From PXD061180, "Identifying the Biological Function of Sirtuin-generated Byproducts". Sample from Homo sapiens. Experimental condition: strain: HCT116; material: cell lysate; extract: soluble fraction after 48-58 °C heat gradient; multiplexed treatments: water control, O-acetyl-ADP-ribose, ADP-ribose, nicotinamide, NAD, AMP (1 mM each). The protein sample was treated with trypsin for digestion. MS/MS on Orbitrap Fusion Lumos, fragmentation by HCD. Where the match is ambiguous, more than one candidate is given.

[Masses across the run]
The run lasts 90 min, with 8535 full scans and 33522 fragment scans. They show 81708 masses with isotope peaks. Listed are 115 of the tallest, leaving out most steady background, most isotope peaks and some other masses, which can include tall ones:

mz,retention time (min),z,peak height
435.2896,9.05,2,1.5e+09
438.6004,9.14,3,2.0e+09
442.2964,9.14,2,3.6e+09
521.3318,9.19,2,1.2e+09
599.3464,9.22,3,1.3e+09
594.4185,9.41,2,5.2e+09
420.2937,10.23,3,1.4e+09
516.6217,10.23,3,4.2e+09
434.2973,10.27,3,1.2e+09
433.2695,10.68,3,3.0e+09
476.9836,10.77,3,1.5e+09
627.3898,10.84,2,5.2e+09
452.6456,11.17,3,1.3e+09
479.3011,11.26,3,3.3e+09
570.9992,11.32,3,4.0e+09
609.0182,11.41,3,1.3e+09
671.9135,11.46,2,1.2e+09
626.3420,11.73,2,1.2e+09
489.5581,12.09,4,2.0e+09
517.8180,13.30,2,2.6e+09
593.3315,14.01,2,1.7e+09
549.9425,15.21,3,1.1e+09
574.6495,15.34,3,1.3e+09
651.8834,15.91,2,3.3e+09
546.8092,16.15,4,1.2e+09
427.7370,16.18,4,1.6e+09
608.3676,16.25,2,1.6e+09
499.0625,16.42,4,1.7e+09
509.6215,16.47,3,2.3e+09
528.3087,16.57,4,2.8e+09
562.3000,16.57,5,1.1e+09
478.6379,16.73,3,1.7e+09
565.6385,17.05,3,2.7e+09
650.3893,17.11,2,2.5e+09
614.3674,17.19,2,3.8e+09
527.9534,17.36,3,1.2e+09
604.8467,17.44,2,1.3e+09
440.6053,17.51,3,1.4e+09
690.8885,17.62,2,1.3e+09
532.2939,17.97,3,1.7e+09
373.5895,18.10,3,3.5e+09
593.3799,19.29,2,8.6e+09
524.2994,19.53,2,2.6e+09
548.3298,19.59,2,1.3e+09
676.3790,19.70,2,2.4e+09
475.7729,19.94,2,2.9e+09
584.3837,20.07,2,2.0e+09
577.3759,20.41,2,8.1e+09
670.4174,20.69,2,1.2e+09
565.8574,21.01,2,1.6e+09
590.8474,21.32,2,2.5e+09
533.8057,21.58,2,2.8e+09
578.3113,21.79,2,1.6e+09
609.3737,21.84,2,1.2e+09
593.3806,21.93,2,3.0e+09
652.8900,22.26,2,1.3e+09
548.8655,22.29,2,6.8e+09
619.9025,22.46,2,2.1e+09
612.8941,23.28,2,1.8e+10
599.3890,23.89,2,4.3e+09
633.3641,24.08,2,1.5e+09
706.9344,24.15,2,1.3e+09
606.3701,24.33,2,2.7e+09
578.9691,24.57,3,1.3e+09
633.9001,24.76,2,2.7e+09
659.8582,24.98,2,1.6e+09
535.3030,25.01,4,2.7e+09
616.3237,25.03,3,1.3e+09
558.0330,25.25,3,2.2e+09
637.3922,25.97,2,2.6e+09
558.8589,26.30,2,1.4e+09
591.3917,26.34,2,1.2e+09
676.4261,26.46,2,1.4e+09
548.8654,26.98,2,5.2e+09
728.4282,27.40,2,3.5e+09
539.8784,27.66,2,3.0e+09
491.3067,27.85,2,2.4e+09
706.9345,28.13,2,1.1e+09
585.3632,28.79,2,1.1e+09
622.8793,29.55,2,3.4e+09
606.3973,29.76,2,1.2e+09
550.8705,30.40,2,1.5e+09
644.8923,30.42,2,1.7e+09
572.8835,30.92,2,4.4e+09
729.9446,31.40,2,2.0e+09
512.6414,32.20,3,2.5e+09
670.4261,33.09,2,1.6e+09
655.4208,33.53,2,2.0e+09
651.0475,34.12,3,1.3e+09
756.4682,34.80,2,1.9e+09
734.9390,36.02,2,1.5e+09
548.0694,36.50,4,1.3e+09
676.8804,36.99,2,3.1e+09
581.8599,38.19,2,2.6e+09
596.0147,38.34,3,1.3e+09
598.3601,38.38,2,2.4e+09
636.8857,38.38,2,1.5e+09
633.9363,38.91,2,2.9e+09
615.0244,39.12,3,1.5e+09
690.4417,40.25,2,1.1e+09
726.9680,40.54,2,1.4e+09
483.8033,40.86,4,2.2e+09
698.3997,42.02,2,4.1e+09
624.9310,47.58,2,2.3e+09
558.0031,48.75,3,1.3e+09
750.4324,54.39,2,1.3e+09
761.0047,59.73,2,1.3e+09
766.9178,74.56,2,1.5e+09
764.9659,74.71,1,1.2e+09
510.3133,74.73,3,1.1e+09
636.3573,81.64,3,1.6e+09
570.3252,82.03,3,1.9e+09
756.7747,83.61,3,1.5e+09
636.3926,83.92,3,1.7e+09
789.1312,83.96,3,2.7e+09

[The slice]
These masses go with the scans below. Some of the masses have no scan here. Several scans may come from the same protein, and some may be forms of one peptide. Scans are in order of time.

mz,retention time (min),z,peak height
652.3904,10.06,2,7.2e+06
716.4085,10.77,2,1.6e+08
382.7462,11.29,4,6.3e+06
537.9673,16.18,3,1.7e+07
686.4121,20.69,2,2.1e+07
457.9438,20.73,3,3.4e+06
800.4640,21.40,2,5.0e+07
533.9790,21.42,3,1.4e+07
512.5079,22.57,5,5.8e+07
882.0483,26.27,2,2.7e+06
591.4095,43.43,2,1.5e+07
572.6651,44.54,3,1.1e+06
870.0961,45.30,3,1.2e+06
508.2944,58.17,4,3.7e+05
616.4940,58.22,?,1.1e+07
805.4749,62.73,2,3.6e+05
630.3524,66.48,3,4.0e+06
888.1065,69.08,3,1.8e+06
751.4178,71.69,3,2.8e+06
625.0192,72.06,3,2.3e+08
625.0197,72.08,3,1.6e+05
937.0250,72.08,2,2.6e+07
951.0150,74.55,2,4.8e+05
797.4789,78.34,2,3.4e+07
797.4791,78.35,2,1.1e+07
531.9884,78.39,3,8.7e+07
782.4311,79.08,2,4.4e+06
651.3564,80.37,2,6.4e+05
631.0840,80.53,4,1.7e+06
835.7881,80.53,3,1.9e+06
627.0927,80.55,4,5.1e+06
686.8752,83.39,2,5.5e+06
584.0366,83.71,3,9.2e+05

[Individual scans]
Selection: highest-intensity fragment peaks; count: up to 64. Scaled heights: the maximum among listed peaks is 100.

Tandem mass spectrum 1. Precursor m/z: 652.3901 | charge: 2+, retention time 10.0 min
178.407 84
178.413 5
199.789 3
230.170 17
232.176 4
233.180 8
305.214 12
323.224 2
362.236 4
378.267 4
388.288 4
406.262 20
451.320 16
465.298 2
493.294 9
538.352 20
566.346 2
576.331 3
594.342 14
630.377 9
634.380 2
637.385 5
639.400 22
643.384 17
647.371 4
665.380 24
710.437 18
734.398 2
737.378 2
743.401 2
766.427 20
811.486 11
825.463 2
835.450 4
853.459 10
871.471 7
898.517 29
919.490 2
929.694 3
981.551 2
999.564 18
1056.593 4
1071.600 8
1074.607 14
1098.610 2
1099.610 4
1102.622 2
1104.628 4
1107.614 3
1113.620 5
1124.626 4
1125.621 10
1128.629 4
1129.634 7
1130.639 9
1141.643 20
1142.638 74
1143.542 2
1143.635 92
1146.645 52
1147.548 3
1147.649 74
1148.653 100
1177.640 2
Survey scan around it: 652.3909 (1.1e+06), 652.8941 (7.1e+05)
Proposed peptides:
1) [+304.2071]-TSTATSK[+304.2071]	confident, 99%
Fragment matches: 305.214: whole tag, 378.267: a1, 406.262: b1, 451.320: y1, 465.298: a2, 493.294: b2, 538.352: y2, 566.346: a3, 576.331: b3-18, 594.342: b3, 637.385: a4, 639.400: y3, 643.384: p-18^2, 647.371: b4-18, 665.380: b4, 710.437: y4, 766.427: b5, 811.486: y5, 825.463: a6, 835.450: b6-18, 853.459: b6, 898.517: y6

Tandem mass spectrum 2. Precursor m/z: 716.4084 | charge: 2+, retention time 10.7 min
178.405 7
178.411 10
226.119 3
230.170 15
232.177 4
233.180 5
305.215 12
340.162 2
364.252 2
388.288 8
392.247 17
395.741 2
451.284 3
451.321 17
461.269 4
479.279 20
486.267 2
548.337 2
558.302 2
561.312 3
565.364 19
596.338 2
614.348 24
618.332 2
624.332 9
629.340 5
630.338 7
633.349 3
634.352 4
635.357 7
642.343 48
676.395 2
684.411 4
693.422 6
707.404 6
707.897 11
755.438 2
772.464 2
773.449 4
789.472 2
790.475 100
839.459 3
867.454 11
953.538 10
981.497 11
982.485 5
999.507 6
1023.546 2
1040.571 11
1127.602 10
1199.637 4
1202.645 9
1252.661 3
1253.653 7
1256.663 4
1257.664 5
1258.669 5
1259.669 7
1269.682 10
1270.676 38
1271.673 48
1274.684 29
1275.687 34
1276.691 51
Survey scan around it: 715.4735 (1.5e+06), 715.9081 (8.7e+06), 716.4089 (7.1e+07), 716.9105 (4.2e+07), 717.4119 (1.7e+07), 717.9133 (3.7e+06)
Proposed peptides:
1) [+304.2071]-SSYPQNK[+304.2071]	confident, 99%
Fragment matches: 226.119: int. PQ, 305.215: whole tag, 340.162: int. PQN, 364.252: a1, 392.247: b1, 395.741: y4^2, 451.284: a2, 451.321: y1, 461.269: b2-18, 479.279: b2, 548.337: y2-17, 565.364: y2, 614.348: a3, 624.332: b3-18, 642.343: b3, 676.395: y3-17, 693.422: y3, 707.404: p-18^2, 707.897: p-17^2, 772.464: y4-18, 773.449: y4-17, 790.475: y4, 839.459: a5, 867.454: b5, 953.538: y5, 981.497: b6, 1023.546: y6-17, 1040.571: y6

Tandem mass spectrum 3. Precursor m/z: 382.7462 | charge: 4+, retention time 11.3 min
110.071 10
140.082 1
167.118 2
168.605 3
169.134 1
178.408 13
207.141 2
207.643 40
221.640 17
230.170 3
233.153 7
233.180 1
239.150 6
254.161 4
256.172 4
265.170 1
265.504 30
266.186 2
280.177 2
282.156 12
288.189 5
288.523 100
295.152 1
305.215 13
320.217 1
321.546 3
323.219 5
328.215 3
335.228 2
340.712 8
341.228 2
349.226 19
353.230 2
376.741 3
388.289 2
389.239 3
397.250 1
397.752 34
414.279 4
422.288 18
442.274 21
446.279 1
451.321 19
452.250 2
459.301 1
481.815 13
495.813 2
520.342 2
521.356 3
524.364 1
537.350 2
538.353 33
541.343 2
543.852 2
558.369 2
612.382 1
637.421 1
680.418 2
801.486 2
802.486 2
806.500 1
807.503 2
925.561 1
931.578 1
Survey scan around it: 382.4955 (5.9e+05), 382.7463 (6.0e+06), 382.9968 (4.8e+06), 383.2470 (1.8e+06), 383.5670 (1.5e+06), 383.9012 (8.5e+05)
Proposed peptides:
1) [+304.2071]-HVRPPVSK[+304.2071]	confident, 99%
Fragment matches: 110.071: Imm-H, 221.640: b1^2, 233.153: b3^3, 254.161: int. RP, 265.504: b4^3, 305.215: whole tag, 340.712: b3-17^2, 349.226: b3^2, 353.230: int. VRP, 389.239: b4-17^2, 397.752: b4^2, 414.279: a1, 442.274: b1, 446.279: b5^2, 451.321: y1, 495.813: b6^2, 520.342: y2-18, 538.353: y2, 541.343: b2, 543.852: y7^2, 637.421: y3, 680.418: b3-17

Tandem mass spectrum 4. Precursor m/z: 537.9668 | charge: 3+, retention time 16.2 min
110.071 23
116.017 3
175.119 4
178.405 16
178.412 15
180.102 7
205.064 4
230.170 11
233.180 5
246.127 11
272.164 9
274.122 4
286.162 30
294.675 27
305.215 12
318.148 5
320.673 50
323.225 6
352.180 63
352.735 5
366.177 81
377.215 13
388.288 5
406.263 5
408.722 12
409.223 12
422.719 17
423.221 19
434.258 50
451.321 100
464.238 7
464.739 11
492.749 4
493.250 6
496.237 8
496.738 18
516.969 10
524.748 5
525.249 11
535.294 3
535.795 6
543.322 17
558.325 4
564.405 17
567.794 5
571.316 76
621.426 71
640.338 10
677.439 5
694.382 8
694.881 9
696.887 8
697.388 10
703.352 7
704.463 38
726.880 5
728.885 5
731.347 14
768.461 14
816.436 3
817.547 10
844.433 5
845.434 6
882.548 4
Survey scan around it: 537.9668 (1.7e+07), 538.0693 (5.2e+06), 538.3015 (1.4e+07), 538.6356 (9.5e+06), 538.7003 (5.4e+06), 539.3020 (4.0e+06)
Proposed peptides:
1) [+304.2071]-EHC[+57.0215]LM[+15.9949]GIK[+304.2071]	confident, 99%
Fragment matches: 110.071: Imm-H, 205.064: int. M[+15.9949]G, 246.127: int. C[+57.0215]L-28, 274.122: int. C[+57.0215]L, 286.162: b2^2, 305.215: whole tag, 318.148: int. LM[+15.9949]G, 366.177: b3^2, 406.263: a1, 422.719: b4^2, 434.258: b1, 451.321: y1, 496.237: b5^2, 524.748: b6^2, 543.322: a2, 564.405: y2, 571.316: b2, 621.426: y3, 703.352: a3, 704.463: y4-64, 731.347: b3, 768.461: y4, 816.436: a4, 817.547: y5-64, 844.433: b4

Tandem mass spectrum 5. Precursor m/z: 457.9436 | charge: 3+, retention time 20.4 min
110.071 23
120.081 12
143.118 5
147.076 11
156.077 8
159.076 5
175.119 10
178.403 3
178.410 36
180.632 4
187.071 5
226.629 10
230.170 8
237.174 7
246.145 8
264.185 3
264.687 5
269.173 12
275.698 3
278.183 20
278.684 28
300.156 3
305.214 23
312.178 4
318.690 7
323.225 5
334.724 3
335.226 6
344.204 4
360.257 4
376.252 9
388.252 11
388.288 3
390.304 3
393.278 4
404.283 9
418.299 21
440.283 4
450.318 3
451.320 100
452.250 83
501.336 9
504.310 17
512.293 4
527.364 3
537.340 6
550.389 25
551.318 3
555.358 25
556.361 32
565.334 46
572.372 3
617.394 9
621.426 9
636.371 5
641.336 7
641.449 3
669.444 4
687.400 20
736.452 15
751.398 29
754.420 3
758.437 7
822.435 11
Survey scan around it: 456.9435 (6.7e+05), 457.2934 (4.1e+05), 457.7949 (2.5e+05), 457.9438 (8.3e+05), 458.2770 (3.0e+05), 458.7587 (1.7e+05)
Proposed peptides:
1) [+304.2071]-M[+15.9949]IADAVK[+304.2071]	confident, 99%
Fragment matches: 159.076: int. AD-28, 187.071: int. AD, 275.698: y2^2, 300.156: int. IAD, 305.214: whole tag, 451.320: y1, 452.250: b1, 501.336: b2-64, 537.340: a2, 550.389: y2, 565.334: b2, 572.372: b3-64, 621.426: y3, 636.371: b3, 687.400: b4-64, 736.452: y4, 751.398: b4, 758.437: b5-64, 822.435: b5

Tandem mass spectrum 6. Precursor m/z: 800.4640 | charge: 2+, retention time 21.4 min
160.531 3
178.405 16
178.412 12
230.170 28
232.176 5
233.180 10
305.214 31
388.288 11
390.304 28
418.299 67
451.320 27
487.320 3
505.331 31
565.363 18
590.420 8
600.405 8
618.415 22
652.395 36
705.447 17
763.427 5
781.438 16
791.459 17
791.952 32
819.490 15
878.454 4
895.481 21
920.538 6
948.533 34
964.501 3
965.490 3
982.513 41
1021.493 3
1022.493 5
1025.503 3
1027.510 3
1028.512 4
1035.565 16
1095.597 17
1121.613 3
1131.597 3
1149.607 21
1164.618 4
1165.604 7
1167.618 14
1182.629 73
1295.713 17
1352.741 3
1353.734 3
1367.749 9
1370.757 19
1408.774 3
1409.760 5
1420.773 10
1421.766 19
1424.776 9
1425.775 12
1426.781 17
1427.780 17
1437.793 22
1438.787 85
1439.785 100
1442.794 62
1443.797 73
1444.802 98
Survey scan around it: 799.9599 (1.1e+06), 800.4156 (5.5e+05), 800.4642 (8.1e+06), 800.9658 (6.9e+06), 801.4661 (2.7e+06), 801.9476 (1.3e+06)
Proposed peptides:
1) [+304.2071]-ISLSNESNK[+304.2071]	confident, 99%
Fragment matches: 305.214: whole tag, 390.304: a1, 418.299: b1, 451.320: y1, 487.320: b2-18, 505.331: b2, 565.363: y2, 590.420: a3, 600.405: b3-18, 618.415: b3, 652.395: y3, 705.447: b4, 763.427: y4-18, 781.438: y4, 791.459: p-18^2, 791.952: p-17^2, 819.490: b5, 878.454: y5-17, 895.481: y5, 920.538: a6, 948.533: b6, 964.501: y6-18, 965.490: y6-17, 982.513: y6, 1035.565: b7, 1095.597: y7, 1121.613: a8, 1131.597: b8-18, 1149.607: b8, 1164.618: y8-18, 1165.604: y8-17, 1182.629: y8

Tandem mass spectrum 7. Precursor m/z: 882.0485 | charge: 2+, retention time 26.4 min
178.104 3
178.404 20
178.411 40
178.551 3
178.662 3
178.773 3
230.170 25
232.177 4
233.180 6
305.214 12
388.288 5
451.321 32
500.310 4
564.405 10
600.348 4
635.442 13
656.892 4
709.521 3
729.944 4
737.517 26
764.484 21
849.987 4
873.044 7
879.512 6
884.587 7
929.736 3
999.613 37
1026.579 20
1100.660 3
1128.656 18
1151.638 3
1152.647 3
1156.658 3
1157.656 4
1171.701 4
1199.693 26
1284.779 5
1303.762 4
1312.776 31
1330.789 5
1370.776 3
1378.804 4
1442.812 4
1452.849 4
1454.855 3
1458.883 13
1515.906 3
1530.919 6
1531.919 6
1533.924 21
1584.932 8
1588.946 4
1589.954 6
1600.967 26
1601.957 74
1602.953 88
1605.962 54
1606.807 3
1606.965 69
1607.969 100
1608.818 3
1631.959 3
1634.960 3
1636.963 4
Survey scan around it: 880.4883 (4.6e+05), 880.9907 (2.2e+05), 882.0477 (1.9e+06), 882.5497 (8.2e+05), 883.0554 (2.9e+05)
Proposed peptides:
1) [+304.2071]-K[+304.2071]FDEALK[+304.2071]	confident, 99%
Fragment matches: 305.214: whole tag, 451.321: y1, 564.405: y2, 600.348: b5^2, 635.442: y3, 656.892: b6^2, 709.521: a1, 737.517: b1, 764.484: y4, 873.044: p-18^2, 879.512: y5, 884.587: b2, 999.613: b3, 1026.579: y6, 1100.660: a4, 1128.656: b4, 1171.701: a5, 1199.693: b5, 1284.779: a6, 1312.776: b6

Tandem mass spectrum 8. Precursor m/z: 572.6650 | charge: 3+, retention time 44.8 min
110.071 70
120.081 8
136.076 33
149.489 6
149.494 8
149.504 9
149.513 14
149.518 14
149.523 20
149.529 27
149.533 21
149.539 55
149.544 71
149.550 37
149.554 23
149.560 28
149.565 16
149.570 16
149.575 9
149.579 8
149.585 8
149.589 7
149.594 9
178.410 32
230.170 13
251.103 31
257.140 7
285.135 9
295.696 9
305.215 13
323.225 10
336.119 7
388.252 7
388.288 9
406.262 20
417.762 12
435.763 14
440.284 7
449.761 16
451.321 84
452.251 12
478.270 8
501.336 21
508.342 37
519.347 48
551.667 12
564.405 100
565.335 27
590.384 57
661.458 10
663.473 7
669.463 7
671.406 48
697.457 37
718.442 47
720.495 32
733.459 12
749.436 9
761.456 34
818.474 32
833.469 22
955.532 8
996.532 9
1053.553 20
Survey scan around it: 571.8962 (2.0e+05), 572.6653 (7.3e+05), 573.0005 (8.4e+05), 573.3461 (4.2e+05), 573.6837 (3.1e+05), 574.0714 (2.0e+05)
Proposed peptides:
1) [+304.2071]-M[+15.9949]LPVHFYGK[+304.2071]	confident, 99%
Fragment matches: 110.071: Imm-H, 120.081: Imm-F, 136.076: Imm-Y, 305.215: whole tag, 449.761: b5^2, 451.321: y1, 452.251: b1, 478.270: y5^2, 501.336: b2-64, 508.342: y2, 565.335: b2, 671.406: y3, 697.457: b4-64, 733.459: a4, 761.456: b4, 818.474: y4, 955.532: y5

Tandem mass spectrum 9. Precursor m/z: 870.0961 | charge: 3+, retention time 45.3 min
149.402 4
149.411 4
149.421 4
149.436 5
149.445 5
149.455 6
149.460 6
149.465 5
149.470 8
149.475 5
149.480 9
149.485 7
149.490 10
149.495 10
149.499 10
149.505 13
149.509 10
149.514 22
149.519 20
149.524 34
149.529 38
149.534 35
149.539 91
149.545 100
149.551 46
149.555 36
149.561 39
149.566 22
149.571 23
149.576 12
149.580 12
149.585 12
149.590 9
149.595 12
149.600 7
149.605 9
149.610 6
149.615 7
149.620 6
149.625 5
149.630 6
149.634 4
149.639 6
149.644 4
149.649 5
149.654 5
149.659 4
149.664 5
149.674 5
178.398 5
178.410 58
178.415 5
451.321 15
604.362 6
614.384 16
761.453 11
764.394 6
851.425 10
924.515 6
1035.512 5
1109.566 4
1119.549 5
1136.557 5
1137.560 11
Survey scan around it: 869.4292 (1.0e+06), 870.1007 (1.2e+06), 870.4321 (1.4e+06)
Proposed peptides:
1) [+304.2071]-GLEC[+57.0215]SPSTPTM[+15.9949]NSYFYK[+304.2071] selected as M+2	tentative, 50%
2) [+304.2071]-GLEC[+57.0215]SPSTPTM[+15.9949]N[+0.9840]SYFYK[+304.2071] selected as M+1	doubtful, 35%
Fragment matches under the best match: 451.321: y1, 604.362: b3, 614.384: y2, 761.453: y3, 764.394: b4, 851.425: b5, 924.515: y4, 1035.512: b7, 1136.557: b8, 1137.560: b8 isotope

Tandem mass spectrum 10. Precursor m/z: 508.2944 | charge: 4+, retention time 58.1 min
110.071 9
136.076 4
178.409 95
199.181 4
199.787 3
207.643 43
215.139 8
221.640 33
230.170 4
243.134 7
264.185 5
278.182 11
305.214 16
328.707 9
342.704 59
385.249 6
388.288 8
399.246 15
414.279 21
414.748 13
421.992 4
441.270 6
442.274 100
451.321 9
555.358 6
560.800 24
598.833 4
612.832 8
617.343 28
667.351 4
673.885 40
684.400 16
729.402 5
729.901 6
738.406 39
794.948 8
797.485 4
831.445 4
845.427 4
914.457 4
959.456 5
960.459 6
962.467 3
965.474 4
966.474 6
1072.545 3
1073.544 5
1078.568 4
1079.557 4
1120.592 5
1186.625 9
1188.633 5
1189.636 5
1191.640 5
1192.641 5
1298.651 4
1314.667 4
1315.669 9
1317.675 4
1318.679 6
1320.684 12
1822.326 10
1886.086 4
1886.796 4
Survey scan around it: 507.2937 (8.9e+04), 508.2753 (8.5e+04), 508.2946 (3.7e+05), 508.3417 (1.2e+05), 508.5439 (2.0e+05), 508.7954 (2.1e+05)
Proposed peptides:
1) [+304.2071]-HLEIIYEINQK[+304.2071] with a sodium ion in place of a proton (+21.982 Da); the site is not settled	fairly confident, 90%
Fragment matches: 110.071: Imm-H, 136.076: Imm-Y, 215.139: int. LE-28, 221.640: b1^2, 243.134: int. LE, 278.182: b2^2, 305.214: whole tag, 342.704: b3^2, 399.246: b4^2, 414.279: a1, 442.274: b1, 451.321: y1, 555.358: b2, 560.800: y6^2, 612.832: b7^2, 617.343: y7^2, 673.885: y8^2, 684.400: b3, 729.402: y9-18^2, 729.901: y9-18^2 isotope, 738.406: y9^2, 794.948: y10^2, 797.485: b4, 1120.592: y6

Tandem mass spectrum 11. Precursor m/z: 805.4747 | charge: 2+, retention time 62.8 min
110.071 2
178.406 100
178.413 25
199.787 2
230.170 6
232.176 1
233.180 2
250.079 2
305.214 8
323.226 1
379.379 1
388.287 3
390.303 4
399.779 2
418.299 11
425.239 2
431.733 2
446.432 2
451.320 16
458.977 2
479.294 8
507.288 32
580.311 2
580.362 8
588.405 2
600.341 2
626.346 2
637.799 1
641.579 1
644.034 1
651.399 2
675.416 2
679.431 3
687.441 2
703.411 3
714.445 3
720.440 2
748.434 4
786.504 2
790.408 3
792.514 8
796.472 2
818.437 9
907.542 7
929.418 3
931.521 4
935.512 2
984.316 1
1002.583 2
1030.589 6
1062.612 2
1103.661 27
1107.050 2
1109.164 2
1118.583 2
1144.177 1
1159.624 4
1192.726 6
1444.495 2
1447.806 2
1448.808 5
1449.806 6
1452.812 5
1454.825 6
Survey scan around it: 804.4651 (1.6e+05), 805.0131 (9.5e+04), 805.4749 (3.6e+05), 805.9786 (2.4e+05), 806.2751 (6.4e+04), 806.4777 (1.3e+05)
Proposed peptides:
1) [+304.2071]-W[+15.9949]PVDLVEK[+304.2071]	fairly confident, 90%
Fragment matches: 305.214: whole tag, 425.239: int. PVDL, 451.320: y1, 479.294: a1, 507.288: b1, 580.362: y2, 675.416: a3, 679.431: y3, 703.411: b3, 792.514: y4, 796.472: p-18^2, 818.437: b4, 907.542: y5, 931.521: b5, 1030.589: b6, 1103.661: y7, 1159.624: b7

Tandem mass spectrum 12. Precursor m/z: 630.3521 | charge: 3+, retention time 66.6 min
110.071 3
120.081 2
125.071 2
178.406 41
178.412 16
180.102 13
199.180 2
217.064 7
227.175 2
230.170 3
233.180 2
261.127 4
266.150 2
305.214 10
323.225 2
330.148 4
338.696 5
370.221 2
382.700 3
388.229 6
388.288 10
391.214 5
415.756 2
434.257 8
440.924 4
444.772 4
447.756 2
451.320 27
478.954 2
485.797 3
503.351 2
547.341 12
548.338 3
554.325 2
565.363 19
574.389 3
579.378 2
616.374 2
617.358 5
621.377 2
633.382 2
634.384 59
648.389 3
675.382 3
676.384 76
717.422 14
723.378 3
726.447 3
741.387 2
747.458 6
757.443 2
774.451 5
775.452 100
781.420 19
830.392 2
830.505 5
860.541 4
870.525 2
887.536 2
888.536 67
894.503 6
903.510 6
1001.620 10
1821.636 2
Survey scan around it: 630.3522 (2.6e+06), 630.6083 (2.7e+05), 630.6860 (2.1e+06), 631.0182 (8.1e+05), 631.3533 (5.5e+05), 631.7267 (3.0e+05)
Proposed peptides:
1) [+304.2071]-ELEVLLM[+31.9898]C[+57.0215]NK[+304.2071]	fairly confident, 90%
Fragment matches: 199.180: int. LL-28, 227.175: int. LL, 305.214: whole tag, 434.257: b1, 451.320: y1, 547.341: b2, 548.338: y2-17, 565.363: y2, 648.389: a3, 676.384: b3, 747.458: a4, 757.443: b4-18, 775.452: b4, 860.541: a5, 870.525: b5-18, 888.536: b5, 1001.620: b6

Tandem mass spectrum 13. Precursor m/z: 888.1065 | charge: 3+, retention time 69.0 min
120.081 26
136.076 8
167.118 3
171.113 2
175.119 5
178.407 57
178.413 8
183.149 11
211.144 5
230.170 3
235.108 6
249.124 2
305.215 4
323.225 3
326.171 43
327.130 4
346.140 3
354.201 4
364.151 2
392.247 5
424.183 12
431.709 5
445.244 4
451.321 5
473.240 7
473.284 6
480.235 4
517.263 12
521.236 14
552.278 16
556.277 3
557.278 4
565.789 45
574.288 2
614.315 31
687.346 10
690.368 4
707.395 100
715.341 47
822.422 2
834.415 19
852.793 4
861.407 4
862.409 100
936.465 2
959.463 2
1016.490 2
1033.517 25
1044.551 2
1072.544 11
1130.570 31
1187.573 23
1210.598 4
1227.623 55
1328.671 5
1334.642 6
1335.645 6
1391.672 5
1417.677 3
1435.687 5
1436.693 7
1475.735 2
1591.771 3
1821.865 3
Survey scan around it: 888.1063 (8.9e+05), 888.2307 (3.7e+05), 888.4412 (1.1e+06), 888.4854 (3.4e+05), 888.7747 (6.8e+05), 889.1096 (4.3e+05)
Proposed peptides:
1) [+304.2071]-SC[+57.0215]YFPIDFTPPPNDPHGIQR	confident, 99%
Fragment matches: 120.081: Imm-F, 136.076: Imm-Y, 171.113: int. GI, 175.119: y1, 183.149: int. PI-28, 211.144: int. PI, 249.124: int. FT, 305.215: whole tag, 326.171: int. PID, 327.130: int. PND, 346.140: int. DFT-18, 354.201: y6^2, 364.151: int. DFT, 392.247: b1, 424.183: int. PPND, 473.240: int. FPID, 473.284: y4, 517.263: y9^2, 521.236: int. PPPND, 552.278: b2, 557.278: y10-17^2, 565.789: y10^2, 574.288: int. PIDFT, 614.315: y11^2, 687.346: a3, 690.368: y6-17, 707.395: y6, 715.341: b3, 822.422: y7, 834.415: a4, 862.409: b4, 936.465: y8, 959.463: b5, 1016.490: y9-17, 1033.517: y9, 1044.551: a6, 1072.544: b6, 1130.570: y10, 1187.573: b7, 1210.598: y11-17, 1227.623: y11, 1328.671: y12, 1334.642: b8, 1335.645: b8 isotope, 1417.677: b9-18, 1435.687: b9, 1436.693: b9 isotope, 1475.735: y13

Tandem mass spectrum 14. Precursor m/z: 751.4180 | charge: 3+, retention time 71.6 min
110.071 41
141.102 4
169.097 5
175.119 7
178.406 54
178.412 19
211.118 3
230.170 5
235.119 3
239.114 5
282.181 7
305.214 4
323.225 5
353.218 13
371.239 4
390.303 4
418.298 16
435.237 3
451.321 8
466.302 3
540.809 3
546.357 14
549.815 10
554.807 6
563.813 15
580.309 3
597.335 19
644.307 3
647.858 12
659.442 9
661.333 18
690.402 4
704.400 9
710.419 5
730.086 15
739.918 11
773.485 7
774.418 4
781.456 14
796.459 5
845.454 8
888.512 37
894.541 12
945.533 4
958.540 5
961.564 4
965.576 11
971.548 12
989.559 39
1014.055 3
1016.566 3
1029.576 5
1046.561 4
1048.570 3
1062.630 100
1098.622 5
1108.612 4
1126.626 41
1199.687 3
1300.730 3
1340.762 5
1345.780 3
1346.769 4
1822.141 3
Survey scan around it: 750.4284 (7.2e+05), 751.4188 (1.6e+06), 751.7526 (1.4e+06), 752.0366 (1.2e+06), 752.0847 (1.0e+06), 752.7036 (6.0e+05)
Proposed peptides:
1) [+304.2071]-IQLNDTHPALAIPELM[+15.9949]R	confident, 99%
Fragment matches: 110.071: Imm-H, 141.102: int. PA-28, 169.097: int. PA, 175.119: y1, 211.118: int. TH-28, 235.119: int. HP, 239.114: int. TH, 282.181: int. PAL, 305.214: whole tag, 353.218: int. PALA, 371.239: y3-64, 390.303: a1, 418.298: b1, 435.237: y3, 466.302: int. PALAI, 546.357: b2, 554.807: b7-18^2, 563.813: b7^2, 597.335: y5-64, 644.307: y5-17, 647.858: b9^2, 659.442: b3, 661.333: y5, 704.400: b10^2, 710.419: y6-64, 730.086: p-64^3, 739.918: b11^2, 773.485: b4, 774.418: y6, 781.456: y7-64, 796.459: b12^2, 845.454: y7, 888.512: b5, 894.541: y8-64, 958.540: y8, 961.564: a6, 965.576: y9-64, 971.548: b6-18, 989.559: b6, 1029.576: y9, 1062.630: y10-64, 1098.622: a7, 1108.612: b7-18, 1126.626: b7, 1199.687: y11-64, 1300.730: y12-64

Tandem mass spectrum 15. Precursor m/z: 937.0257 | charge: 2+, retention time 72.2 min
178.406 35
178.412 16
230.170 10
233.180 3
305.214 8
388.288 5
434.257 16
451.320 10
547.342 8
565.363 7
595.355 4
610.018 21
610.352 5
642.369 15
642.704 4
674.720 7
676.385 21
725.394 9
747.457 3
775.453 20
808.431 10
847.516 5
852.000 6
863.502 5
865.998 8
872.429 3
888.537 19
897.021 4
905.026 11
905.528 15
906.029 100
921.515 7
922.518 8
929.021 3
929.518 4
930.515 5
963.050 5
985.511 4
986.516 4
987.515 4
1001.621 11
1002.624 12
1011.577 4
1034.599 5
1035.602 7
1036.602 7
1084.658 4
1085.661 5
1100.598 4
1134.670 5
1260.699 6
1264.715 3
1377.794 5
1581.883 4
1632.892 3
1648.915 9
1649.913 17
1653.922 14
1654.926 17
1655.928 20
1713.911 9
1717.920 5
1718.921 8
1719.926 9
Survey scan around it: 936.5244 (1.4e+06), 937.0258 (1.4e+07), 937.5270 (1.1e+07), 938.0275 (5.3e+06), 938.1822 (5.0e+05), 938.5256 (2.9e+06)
Relative to scan 12, the neutral mass is about 16.00 Da lighter. Shared peaks include scan 12's b1, b2, b3, b4, b5, b6, y1 and y2.
Proposed peptides:
1) [+304.2071]-ELEVLLM[+15.9949]C[+57.0215]NK[+304.2071]	confident, 99%
Fragment matches: 305.214: whole tag, 434.257: b1, 451.320: y1, 547.342: b2, 565.363: y2, 676.385: b3, 725.394: y3, 747.457: a4, 775.453: b4, 808.431: y4-64, 872.429: y4, 888.537: b5, 905.026: p-64^2, 905.528: p-64^2 isotope, 921.515: y5-64, 985.511: y5, 986.516: y5 isotope, 987.515: y5 2nd isotope, 1001.621: b6, 1002.624: b6 isotope, 1034.599: y6-64, 1084.658: b7-64, 1085.661: b7-64 isotope

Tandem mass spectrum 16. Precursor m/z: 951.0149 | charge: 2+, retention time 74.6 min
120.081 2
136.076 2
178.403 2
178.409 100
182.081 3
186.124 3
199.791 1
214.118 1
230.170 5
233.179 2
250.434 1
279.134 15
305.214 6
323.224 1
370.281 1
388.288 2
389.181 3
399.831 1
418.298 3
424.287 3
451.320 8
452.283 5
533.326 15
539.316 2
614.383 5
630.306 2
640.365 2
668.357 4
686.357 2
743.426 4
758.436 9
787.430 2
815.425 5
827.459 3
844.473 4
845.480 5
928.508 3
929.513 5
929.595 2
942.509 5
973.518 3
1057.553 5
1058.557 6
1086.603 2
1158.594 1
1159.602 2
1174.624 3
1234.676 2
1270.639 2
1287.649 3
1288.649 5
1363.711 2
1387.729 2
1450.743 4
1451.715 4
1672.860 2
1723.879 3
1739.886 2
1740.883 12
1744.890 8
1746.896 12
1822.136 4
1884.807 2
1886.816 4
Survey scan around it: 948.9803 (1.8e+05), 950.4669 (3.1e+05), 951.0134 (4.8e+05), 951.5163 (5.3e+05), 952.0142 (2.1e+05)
Proposed peptides:
1) [+304.2071]-FSQ[+0.9840]FLETEYK[+304.2071]	confident, 99%
Fragment matches: 120.081: Imm-F, 136.076: Imm-Y, 305.214: whole tag, 424.287: a1, 451.320: y1, 452.283: b1, 539.316: b2, 614.383: y2, 640.365: a3, 668.357: b3, 743.426: y3, 787.430: a4, 815.425: b4, 844.473: y4, 928.508: b5, 942.509: p-17^2, 973.518: y5, 1057.553: b6, 1058.557: b6 isotope, 1086.603: y6, 1158.594: b7, 1287.649: b8

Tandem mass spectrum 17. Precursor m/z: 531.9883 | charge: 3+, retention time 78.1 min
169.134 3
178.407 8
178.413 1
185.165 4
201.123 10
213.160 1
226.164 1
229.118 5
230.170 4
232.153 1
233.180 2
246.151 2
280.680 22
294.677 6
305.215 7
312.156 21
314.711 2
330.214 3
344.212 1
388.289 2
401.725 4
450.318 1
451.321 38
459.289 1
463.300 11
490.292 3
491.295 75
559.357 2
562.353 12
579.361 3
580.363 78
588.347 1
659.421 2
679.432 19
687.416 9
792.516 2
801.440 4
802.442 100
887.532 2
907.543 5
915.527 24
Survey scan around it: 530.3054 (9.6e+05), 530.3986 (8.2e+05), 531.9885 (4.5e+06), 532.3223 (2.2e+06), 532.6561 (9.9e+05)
Relative to scan 11, this peptide measures about 15.99 Da lighter. The peaks in common include scan 11's y1, y2, y3, y4 and y5. Shifted by that mass: scan 11's b1 to 491.295, b3 to 687.416, b4 to 802.442, b5 to 915.527.
Proposed peptides:
1) [+304.2071]-WPVDLVEK[+304.2071]	confident, 99%
Fragment matches: 185.165: int. LV-28, 201.123: int. DL-28, 213.160: int. LV, 226.164: y1^2, 229.118: int. DL, 305.215: whole tag, 312.156: int. PVD, 451.321: y1, 463.300: a1, 491.295: b1, 562.353: y2-18, 580.363: y2, 588.347: b2, 659.421: a3, 679.432: y3, 687.416: b3, 792.516: y4, 802.442: b4, 887.532: a5, 907.543: y5, 915.527: b5

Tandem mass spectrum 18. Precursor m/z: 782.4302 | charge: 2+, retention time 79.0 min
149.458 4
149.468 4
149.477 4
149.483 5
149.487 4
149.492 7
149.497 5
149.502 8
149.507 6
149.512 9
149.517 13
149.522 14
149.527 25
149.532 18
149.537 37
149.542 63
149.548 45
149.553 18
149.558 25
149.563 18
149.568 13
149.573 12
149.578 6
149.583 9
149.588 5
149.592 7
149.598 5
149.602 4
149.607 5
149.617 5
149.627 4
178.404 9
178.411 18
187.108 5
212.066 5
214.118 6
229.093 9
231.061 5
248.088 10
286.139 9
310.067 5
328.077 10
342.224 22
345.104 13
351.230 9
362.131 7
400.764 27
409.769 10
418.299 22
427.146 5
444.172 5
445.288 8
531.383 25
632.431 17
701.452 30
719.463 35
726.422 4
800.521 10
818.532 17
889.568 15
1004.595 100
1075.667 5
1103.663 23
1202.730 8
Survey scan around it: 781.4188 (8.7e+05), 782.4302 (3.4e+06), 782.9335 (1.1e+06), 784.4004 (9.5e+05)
Proposed peptides:
1) [+304.2071]-LITSVADVVNND	confident, 99%
Fragment matches: 231.061: y2-17, 248.088: y2, 286.139: int. VAD, 345.104: y3-17, 362.131: y3, 418.299: b1, 444.172: y4-17, 531.383: b2, 632.431: b3, 701.452: b4-18, 719.463: b4, 800.521: b5-18, 818.532: b5, 889.568: b6, 1004.595: b7, 1075.667: a8, 1103.663: b8, 1202.730: b9

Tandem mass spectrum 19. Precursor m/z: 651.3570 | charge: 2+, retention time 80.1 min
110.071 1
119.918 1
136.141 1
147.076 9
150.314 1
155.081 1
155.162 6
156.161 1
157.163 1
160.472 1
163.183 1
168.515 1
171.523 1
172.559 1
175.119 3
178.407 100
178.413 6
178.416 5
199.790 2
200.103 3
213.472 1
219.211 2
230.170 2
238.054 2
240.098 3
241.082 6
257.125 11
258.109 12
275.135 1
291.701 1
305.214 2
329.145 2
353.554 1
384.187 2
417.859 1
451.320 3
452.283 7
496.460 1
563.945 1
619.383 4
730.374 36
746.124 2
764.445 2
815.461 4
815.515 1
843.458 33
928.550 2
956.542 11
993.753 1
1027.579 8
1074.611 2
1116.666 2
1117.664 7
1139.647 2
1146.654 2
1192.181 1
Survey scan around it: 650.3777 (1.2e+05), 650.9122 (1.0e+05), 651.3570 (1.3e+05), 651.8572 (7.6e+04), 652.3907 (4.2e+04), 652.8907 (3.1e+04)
Proposed peptides:
1) [+304.2071]-FYDLLAQQ	confident, 99%
Fragment matches: 147.076: y1, 257.125: y2-18, 258.109: y2-17, 275.135: y2, 305.214: whole tag, 329.145: y3-17, 452.283: b1, 730.374: b3, 815.461: a4, 843.458: b4, 928.550: a5, 956.542: b5, 1027.579: b6

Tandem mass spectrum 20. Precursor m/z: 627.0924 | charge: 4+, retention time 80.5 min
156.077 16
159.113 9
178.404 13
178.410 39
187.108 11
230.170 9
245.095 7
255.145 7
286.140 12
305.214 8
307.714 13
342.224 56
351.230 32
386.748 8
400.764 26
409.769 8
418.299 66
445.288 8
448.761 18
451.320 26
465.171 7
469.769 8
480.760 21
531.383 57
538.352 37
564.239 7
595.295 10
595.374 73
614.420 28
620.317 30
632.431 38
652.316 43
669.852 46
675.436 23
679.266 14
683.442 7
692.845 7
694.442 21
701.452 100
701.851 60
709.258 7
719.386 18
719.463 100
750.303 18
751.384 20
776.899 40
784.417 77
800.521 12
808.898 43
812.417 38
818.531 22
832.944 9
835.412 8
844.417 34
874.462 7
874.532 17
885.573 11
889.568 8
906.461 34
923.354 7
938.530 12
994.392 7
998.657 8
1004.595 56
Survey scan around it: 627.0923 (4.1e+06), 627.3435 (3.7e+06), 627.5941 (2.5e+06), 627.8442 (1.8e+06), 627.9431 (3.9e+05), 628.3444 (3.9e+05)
Compared with scan 18, the neutral mass is about 941.49 Da heavier. Shared peaks include scan 18's b1, b2, b3, b4, b5, b6 and b7.
Proposed peptides:
1) [+304.2071]-LITSVADVVNNDPM[+15.9949]VGSK[+304.2071] + a sodium ion in place of a proton (+21.982 Da) (site open)	fairly confident, 90%
Fragment matches: 159.113: int. SV-28, 187.108: int. SV, 245.095: int. PM[+15.9949], 286.140: int. VAD, 305.214: whole tag, 418.299: b1, 451.320: y1, 465.171: int. VNND[+21.9819], 469.769: y6^2, 531.383: b2, 538.352: y2, 595.295: y8^2, 595.374: y3, 614.420: b3-18, 620.317: y9-64^2, 632.431: b3, 652.316: y9^2, 669.852: y10-64^2, 692.845: y10-18^2, 694.442: y4, 701.452: b4-18, 701.851: y10^2, 719.386: y11-64^2, 719.463: b4, 751.384: y11^2, 776.899: y12-64^2, 800.521: b5-18, 808.898: y12^2, 812.417: y13-64^2, 818.531: b5, 835.412: y13-18^2, 844.417: y13^2, 874.532: y6-64, 889.568: b6, 938.530: y6, 1004.595: b7

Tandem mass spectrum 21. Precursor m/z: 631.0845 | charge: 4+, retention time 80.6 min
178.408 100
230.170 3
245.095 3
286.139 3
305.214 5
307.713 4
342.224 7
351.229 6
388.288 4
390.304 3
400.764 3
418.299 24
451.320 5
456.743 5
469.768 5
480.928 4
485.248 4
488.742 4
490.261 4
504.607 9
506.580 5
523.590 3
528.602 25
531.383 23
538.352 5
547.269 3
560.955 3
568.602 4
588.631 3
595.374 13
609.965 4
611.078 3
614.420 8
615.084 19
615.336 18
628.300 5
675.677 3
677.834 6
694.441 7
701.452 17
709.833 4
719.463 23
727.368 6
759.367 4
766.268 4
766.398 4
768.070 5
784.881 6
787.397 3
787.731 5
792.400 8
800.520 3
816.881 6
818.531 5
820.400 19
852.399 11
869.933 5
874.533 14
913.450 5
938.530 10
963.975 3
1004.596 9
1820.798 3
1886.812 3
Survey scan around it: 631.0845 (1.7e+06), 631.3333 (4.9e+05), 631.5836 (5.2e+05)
Against scan 20, the neutral mass is about 15.97 Da heavier. The peaks in common include that scan's b5, b7, y1, y2, y3, y4, y6 and y6^2. Shifted by that mass, divided by the ion's charge: that scan's y10^2 to 709.833, y11^2 to 759.367, y12^2 to 816.881, y13^2 to 852.399.
Proposed peptides:
1) [+304.2071]-LITSVADVVNNDPM[+15.9949]VGSK[+304.2071] and a calcium ion in place of two protons (+37.947 Da), position not fixed by the fragments	fairly confident, 90%
Fragment matches: 286.139: int. VAD, 305.214: whole tag, 390.304: a1, 418.299: b1, 451.320: y1, 469.768: y6^2, 531.383: b2, 538.352: y2, 595.374: y3, 614.420: b3-18, 615.084: p-64^4, 615.336: p-64^4 isotope, 677.834: y10-64^2, 694.441: y4, 701.452: b4-18, 709.833: y10^2, 719.463: b4, 727.368: y11-64^2, 759.367: y11^2, 784.881: y12-64^2, 800.520: b5-18, 816.881: y12^2, 818.531: b5, 820.400: y13-64^2, 852.399: y13^2, 874.533: y6-64, 938.530: y6, 1004.596: b7

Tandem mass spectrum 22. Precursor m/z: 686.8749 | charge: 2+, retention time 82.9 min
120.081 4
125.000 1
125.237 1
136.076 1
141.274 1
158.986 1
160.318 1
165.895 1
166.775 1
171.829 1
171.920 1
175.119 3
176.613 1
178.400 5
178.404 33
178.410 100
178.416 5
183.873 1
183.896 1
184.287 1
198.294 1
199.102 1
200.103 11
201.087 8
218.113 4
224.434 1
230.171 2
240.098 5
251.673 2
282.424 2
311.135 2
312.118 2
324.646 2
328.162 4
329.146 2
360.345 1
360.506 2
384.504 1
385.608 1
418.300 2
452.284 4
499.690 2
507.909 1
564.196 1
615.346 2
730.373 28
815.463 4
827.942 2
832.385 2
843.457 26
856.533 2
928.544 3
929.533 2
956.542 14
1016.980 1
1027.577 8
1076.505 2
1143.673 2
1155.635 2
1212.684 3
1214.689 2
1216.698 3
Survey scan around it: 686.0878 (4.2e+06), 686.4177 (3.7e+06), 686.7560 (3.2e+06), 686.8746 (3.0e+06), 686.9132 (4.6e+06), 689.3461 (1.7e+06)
Compared with scan 19, the neutral mass is about 71.04 Da heavier. Recurring here: that scan's b1, b3, b4, b5 and b6. Moved by the same mass: that scan's y1 to 218.113 (y2 here).
Proposed peptides:
1) [+304.2071]-FYDLLAQQA	confident, 99%
Fragment matches: 120.081: Imm-F, 136.076: Imm-Y, 200.103: y2-18, 201.087: y2-17, 218.113: y2, 328.162: y3-18, 329.146: y3-17, 452.284: b1, 615.346: b2, 730.373: b3, 815.463: a4, 843.457: b4, 928.544: a5, 956.542: b5, 1027.577: b6, 1155.635: b7

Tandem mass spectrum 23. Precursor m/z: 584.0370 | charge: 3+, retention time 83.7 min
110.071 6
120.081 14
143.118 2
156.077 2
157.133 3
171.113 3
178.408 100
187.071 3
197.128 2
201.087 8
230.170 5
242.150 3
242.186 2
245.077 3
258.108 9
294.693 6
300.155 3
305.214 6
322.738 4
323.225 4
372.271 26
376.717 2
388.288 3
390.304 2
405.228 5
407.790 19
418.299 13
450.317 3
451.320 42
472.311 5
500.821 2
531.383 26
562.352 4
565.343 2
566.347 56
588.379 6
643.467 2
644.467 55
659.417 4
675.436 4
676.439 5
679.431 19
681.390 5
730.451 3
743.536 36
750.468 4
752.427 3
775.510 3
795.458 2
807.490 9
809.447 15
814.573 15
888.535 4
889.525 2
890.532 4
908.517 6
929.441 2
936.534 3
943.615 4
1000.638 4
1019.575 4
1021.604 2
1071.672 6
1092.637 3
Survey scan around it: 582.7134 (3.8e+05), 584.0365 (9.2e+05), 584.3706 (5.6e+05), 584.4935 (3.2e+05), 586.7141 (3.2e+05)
Proposed peptides:
1) [+304.2071]-IIIVAEGAIDK[+304.2071]	confident, 99%
Fragment matches: 143.118: int. VA-28, 171.113: int. VA, 187.071: int. EG, 201.087: int. AE, 242.150: int. GAI, 258.108: int. AEG, 300.155: int. VAE, 305.214: whole tag, 390.304: a1, 418.299: b1, 451.320: y1, 531.383: b2, 566.347: y2, 644.467: b3, 679.431: y3, 743.536: b4, 750.468: y4, 807.490: y5, 814.573: b5, 936.534: y6, 943.615: b6, 1000.638: b7, 1071.672: b8

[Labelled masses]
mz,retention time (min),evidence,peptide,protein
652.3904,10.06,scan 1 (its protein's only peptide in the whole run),[+304.2071]-TSTATSK[+304.2071],ANKHD1 (or a close relative) (rests on one peptide)
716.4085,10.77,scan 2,[+304.2071]-SSYPQNK[+304.2071],NUP37
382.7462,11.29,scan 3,[+304.2071]-HVRPPVSK[+304.2071],PFKM
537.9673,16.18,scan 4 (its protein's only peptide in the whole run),[+304.2071]-EHC[+57.0215]LM[+15.9949]GIK[+304.2071],METTL14 (rests on one peptide)
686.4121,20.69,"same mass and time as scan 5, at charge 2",[+304.2071]-M[+15.9949]IADAVK[+304.2071],IDH3B
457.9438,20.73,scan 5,[+304.2071]-M[+15.9949]IADAVK[+304.2071],IDH3B
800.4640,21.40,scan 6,[+304.2071]-ISLSNESNK[+304.2071],PYGL
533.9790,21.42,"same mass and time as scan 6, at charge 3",[+304.2071]-ISLSNESNK[+304.2071],PYGL
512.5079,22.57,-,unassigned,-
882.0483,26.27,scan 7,[+304.2071]-K[+304.2071]FDEALK[+304.2071],PFKM
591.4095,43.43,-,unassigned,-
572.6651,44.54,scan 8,[+304.2071]-M[+15.9949]LPVHFYGK[+304.2071],PYGL
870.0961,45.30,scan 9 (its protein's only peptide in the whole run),[+304.2071]-GLEC[+57.0215]SPSTPTM[+15.9949]NSYFYK[+304.2071] selected as M+2 (uncertain),VAC14 (rests on one peptide)
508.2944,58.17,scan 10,"[+304.2071]-HLEIIYEINQK[+304.2071] and a sodium ion in place of a proton (+21.982 Da), position not fixed by the fragments",PYGL
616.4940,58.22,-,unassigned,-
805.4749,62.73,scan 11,[+304.2071]-W[+15.9949]PVDLVEK[+304.2071],PYGL
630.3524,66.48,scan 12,[+304.2071]-ELEVLLM[+31.9898]C[+57.0215]NK[+304.2071],RPL32
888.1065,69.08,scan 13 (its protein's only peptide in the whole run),[+304.2071]-SC[+57.0215]YFPIDFTPPPNDPHGIQR,MMS19 (rests on one peptide)
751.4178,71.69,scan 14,[+304.2071]-IQLNDTHPALAIPELM[+15.9949]R,PYGL
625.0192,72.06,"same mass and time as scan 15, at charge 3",[+304.2071]-ELEVLLM[+15.9949]C[+57.0215]NK[+304.2071],RPL32
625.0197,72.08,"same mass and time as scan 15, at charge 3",[+304.2071]-ELEVLLM[+15.9949]C[+57.0215]NK[+304.2071],RPL32
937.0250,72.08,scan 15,[+304.2071]-ELEVLLM[+15.9949]C[+57.0215]NK[+304.2071],RPL32
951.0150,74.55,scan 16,[+304.2071]-FSQ[+0.9840]FLETEYK[+304.2071],PYGL
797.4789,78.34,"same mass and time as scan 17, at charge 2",[+304.2071]-WPVDLVEK[+304.2071],PYGL
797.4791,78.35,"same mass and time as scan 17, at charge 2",[+304.2071]-WPVDLVEK[+304.2071],PYGL
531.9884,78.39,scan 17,[+304.2071]-WPVDLVEK[+304.2071],PYGL
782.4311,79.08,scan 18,[+304.2071]-LITSVADVVNND,PYGL
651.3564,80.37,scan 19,[+304.2071]-FYDLLAQQ,NUP37
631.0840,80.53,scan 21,[+304.2071]-LITSVADVVNNDPM[+15.9949]VGSK[+304.2071] + a calcium ion in place of two protons (+37.947 Da) (site open),PYGL
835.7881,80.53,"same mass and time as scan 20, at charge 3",[+304.2071]-LITSVADVVNNDPM[+15.9949]VGSK[+304.2071] with a sodium ion in place of a proton (+21.982 Da) (unlocalised),PYGL
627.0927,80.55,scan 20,[+304.2071]-LITSVADVVNNDPM[+15.9949]VGSK[+304.2071] + a sodium ion in place of a proton (+21.982 Da) (site open),PYGL
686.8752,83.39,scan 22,[+304.2071]-FYDLLAQQA,NUP37
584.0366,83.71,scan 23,[+304.2071]-IIIVAEGAIDK[+304.2071],PFKM

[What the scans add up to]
- Scans 2, 19 and 22: 3 peptides of Nucleoporin Nup37 (NUP37, Q8NFH4). These scans cover residues 192-200 and 240-246 of its 326 residues.
- Scans 3, 7 and 23: 3 peptides of ATP-dependent 6-phosphofructokinase, muscle type (PFKM, P08237). These scans cover residues 259-269, 366-372 and 390-397 of its 780 residues.
- Scans 6, 8, 10, 11, 14, 16, 17, 18, 20 and 21: 8 peptides of Glycogen phosphorylase, liver form (PYGL, P06737). These scans cover residues 198-206, 336-352, 388-395, 400-410, 546-555, 623-640 and 835-843 of its 847 residues.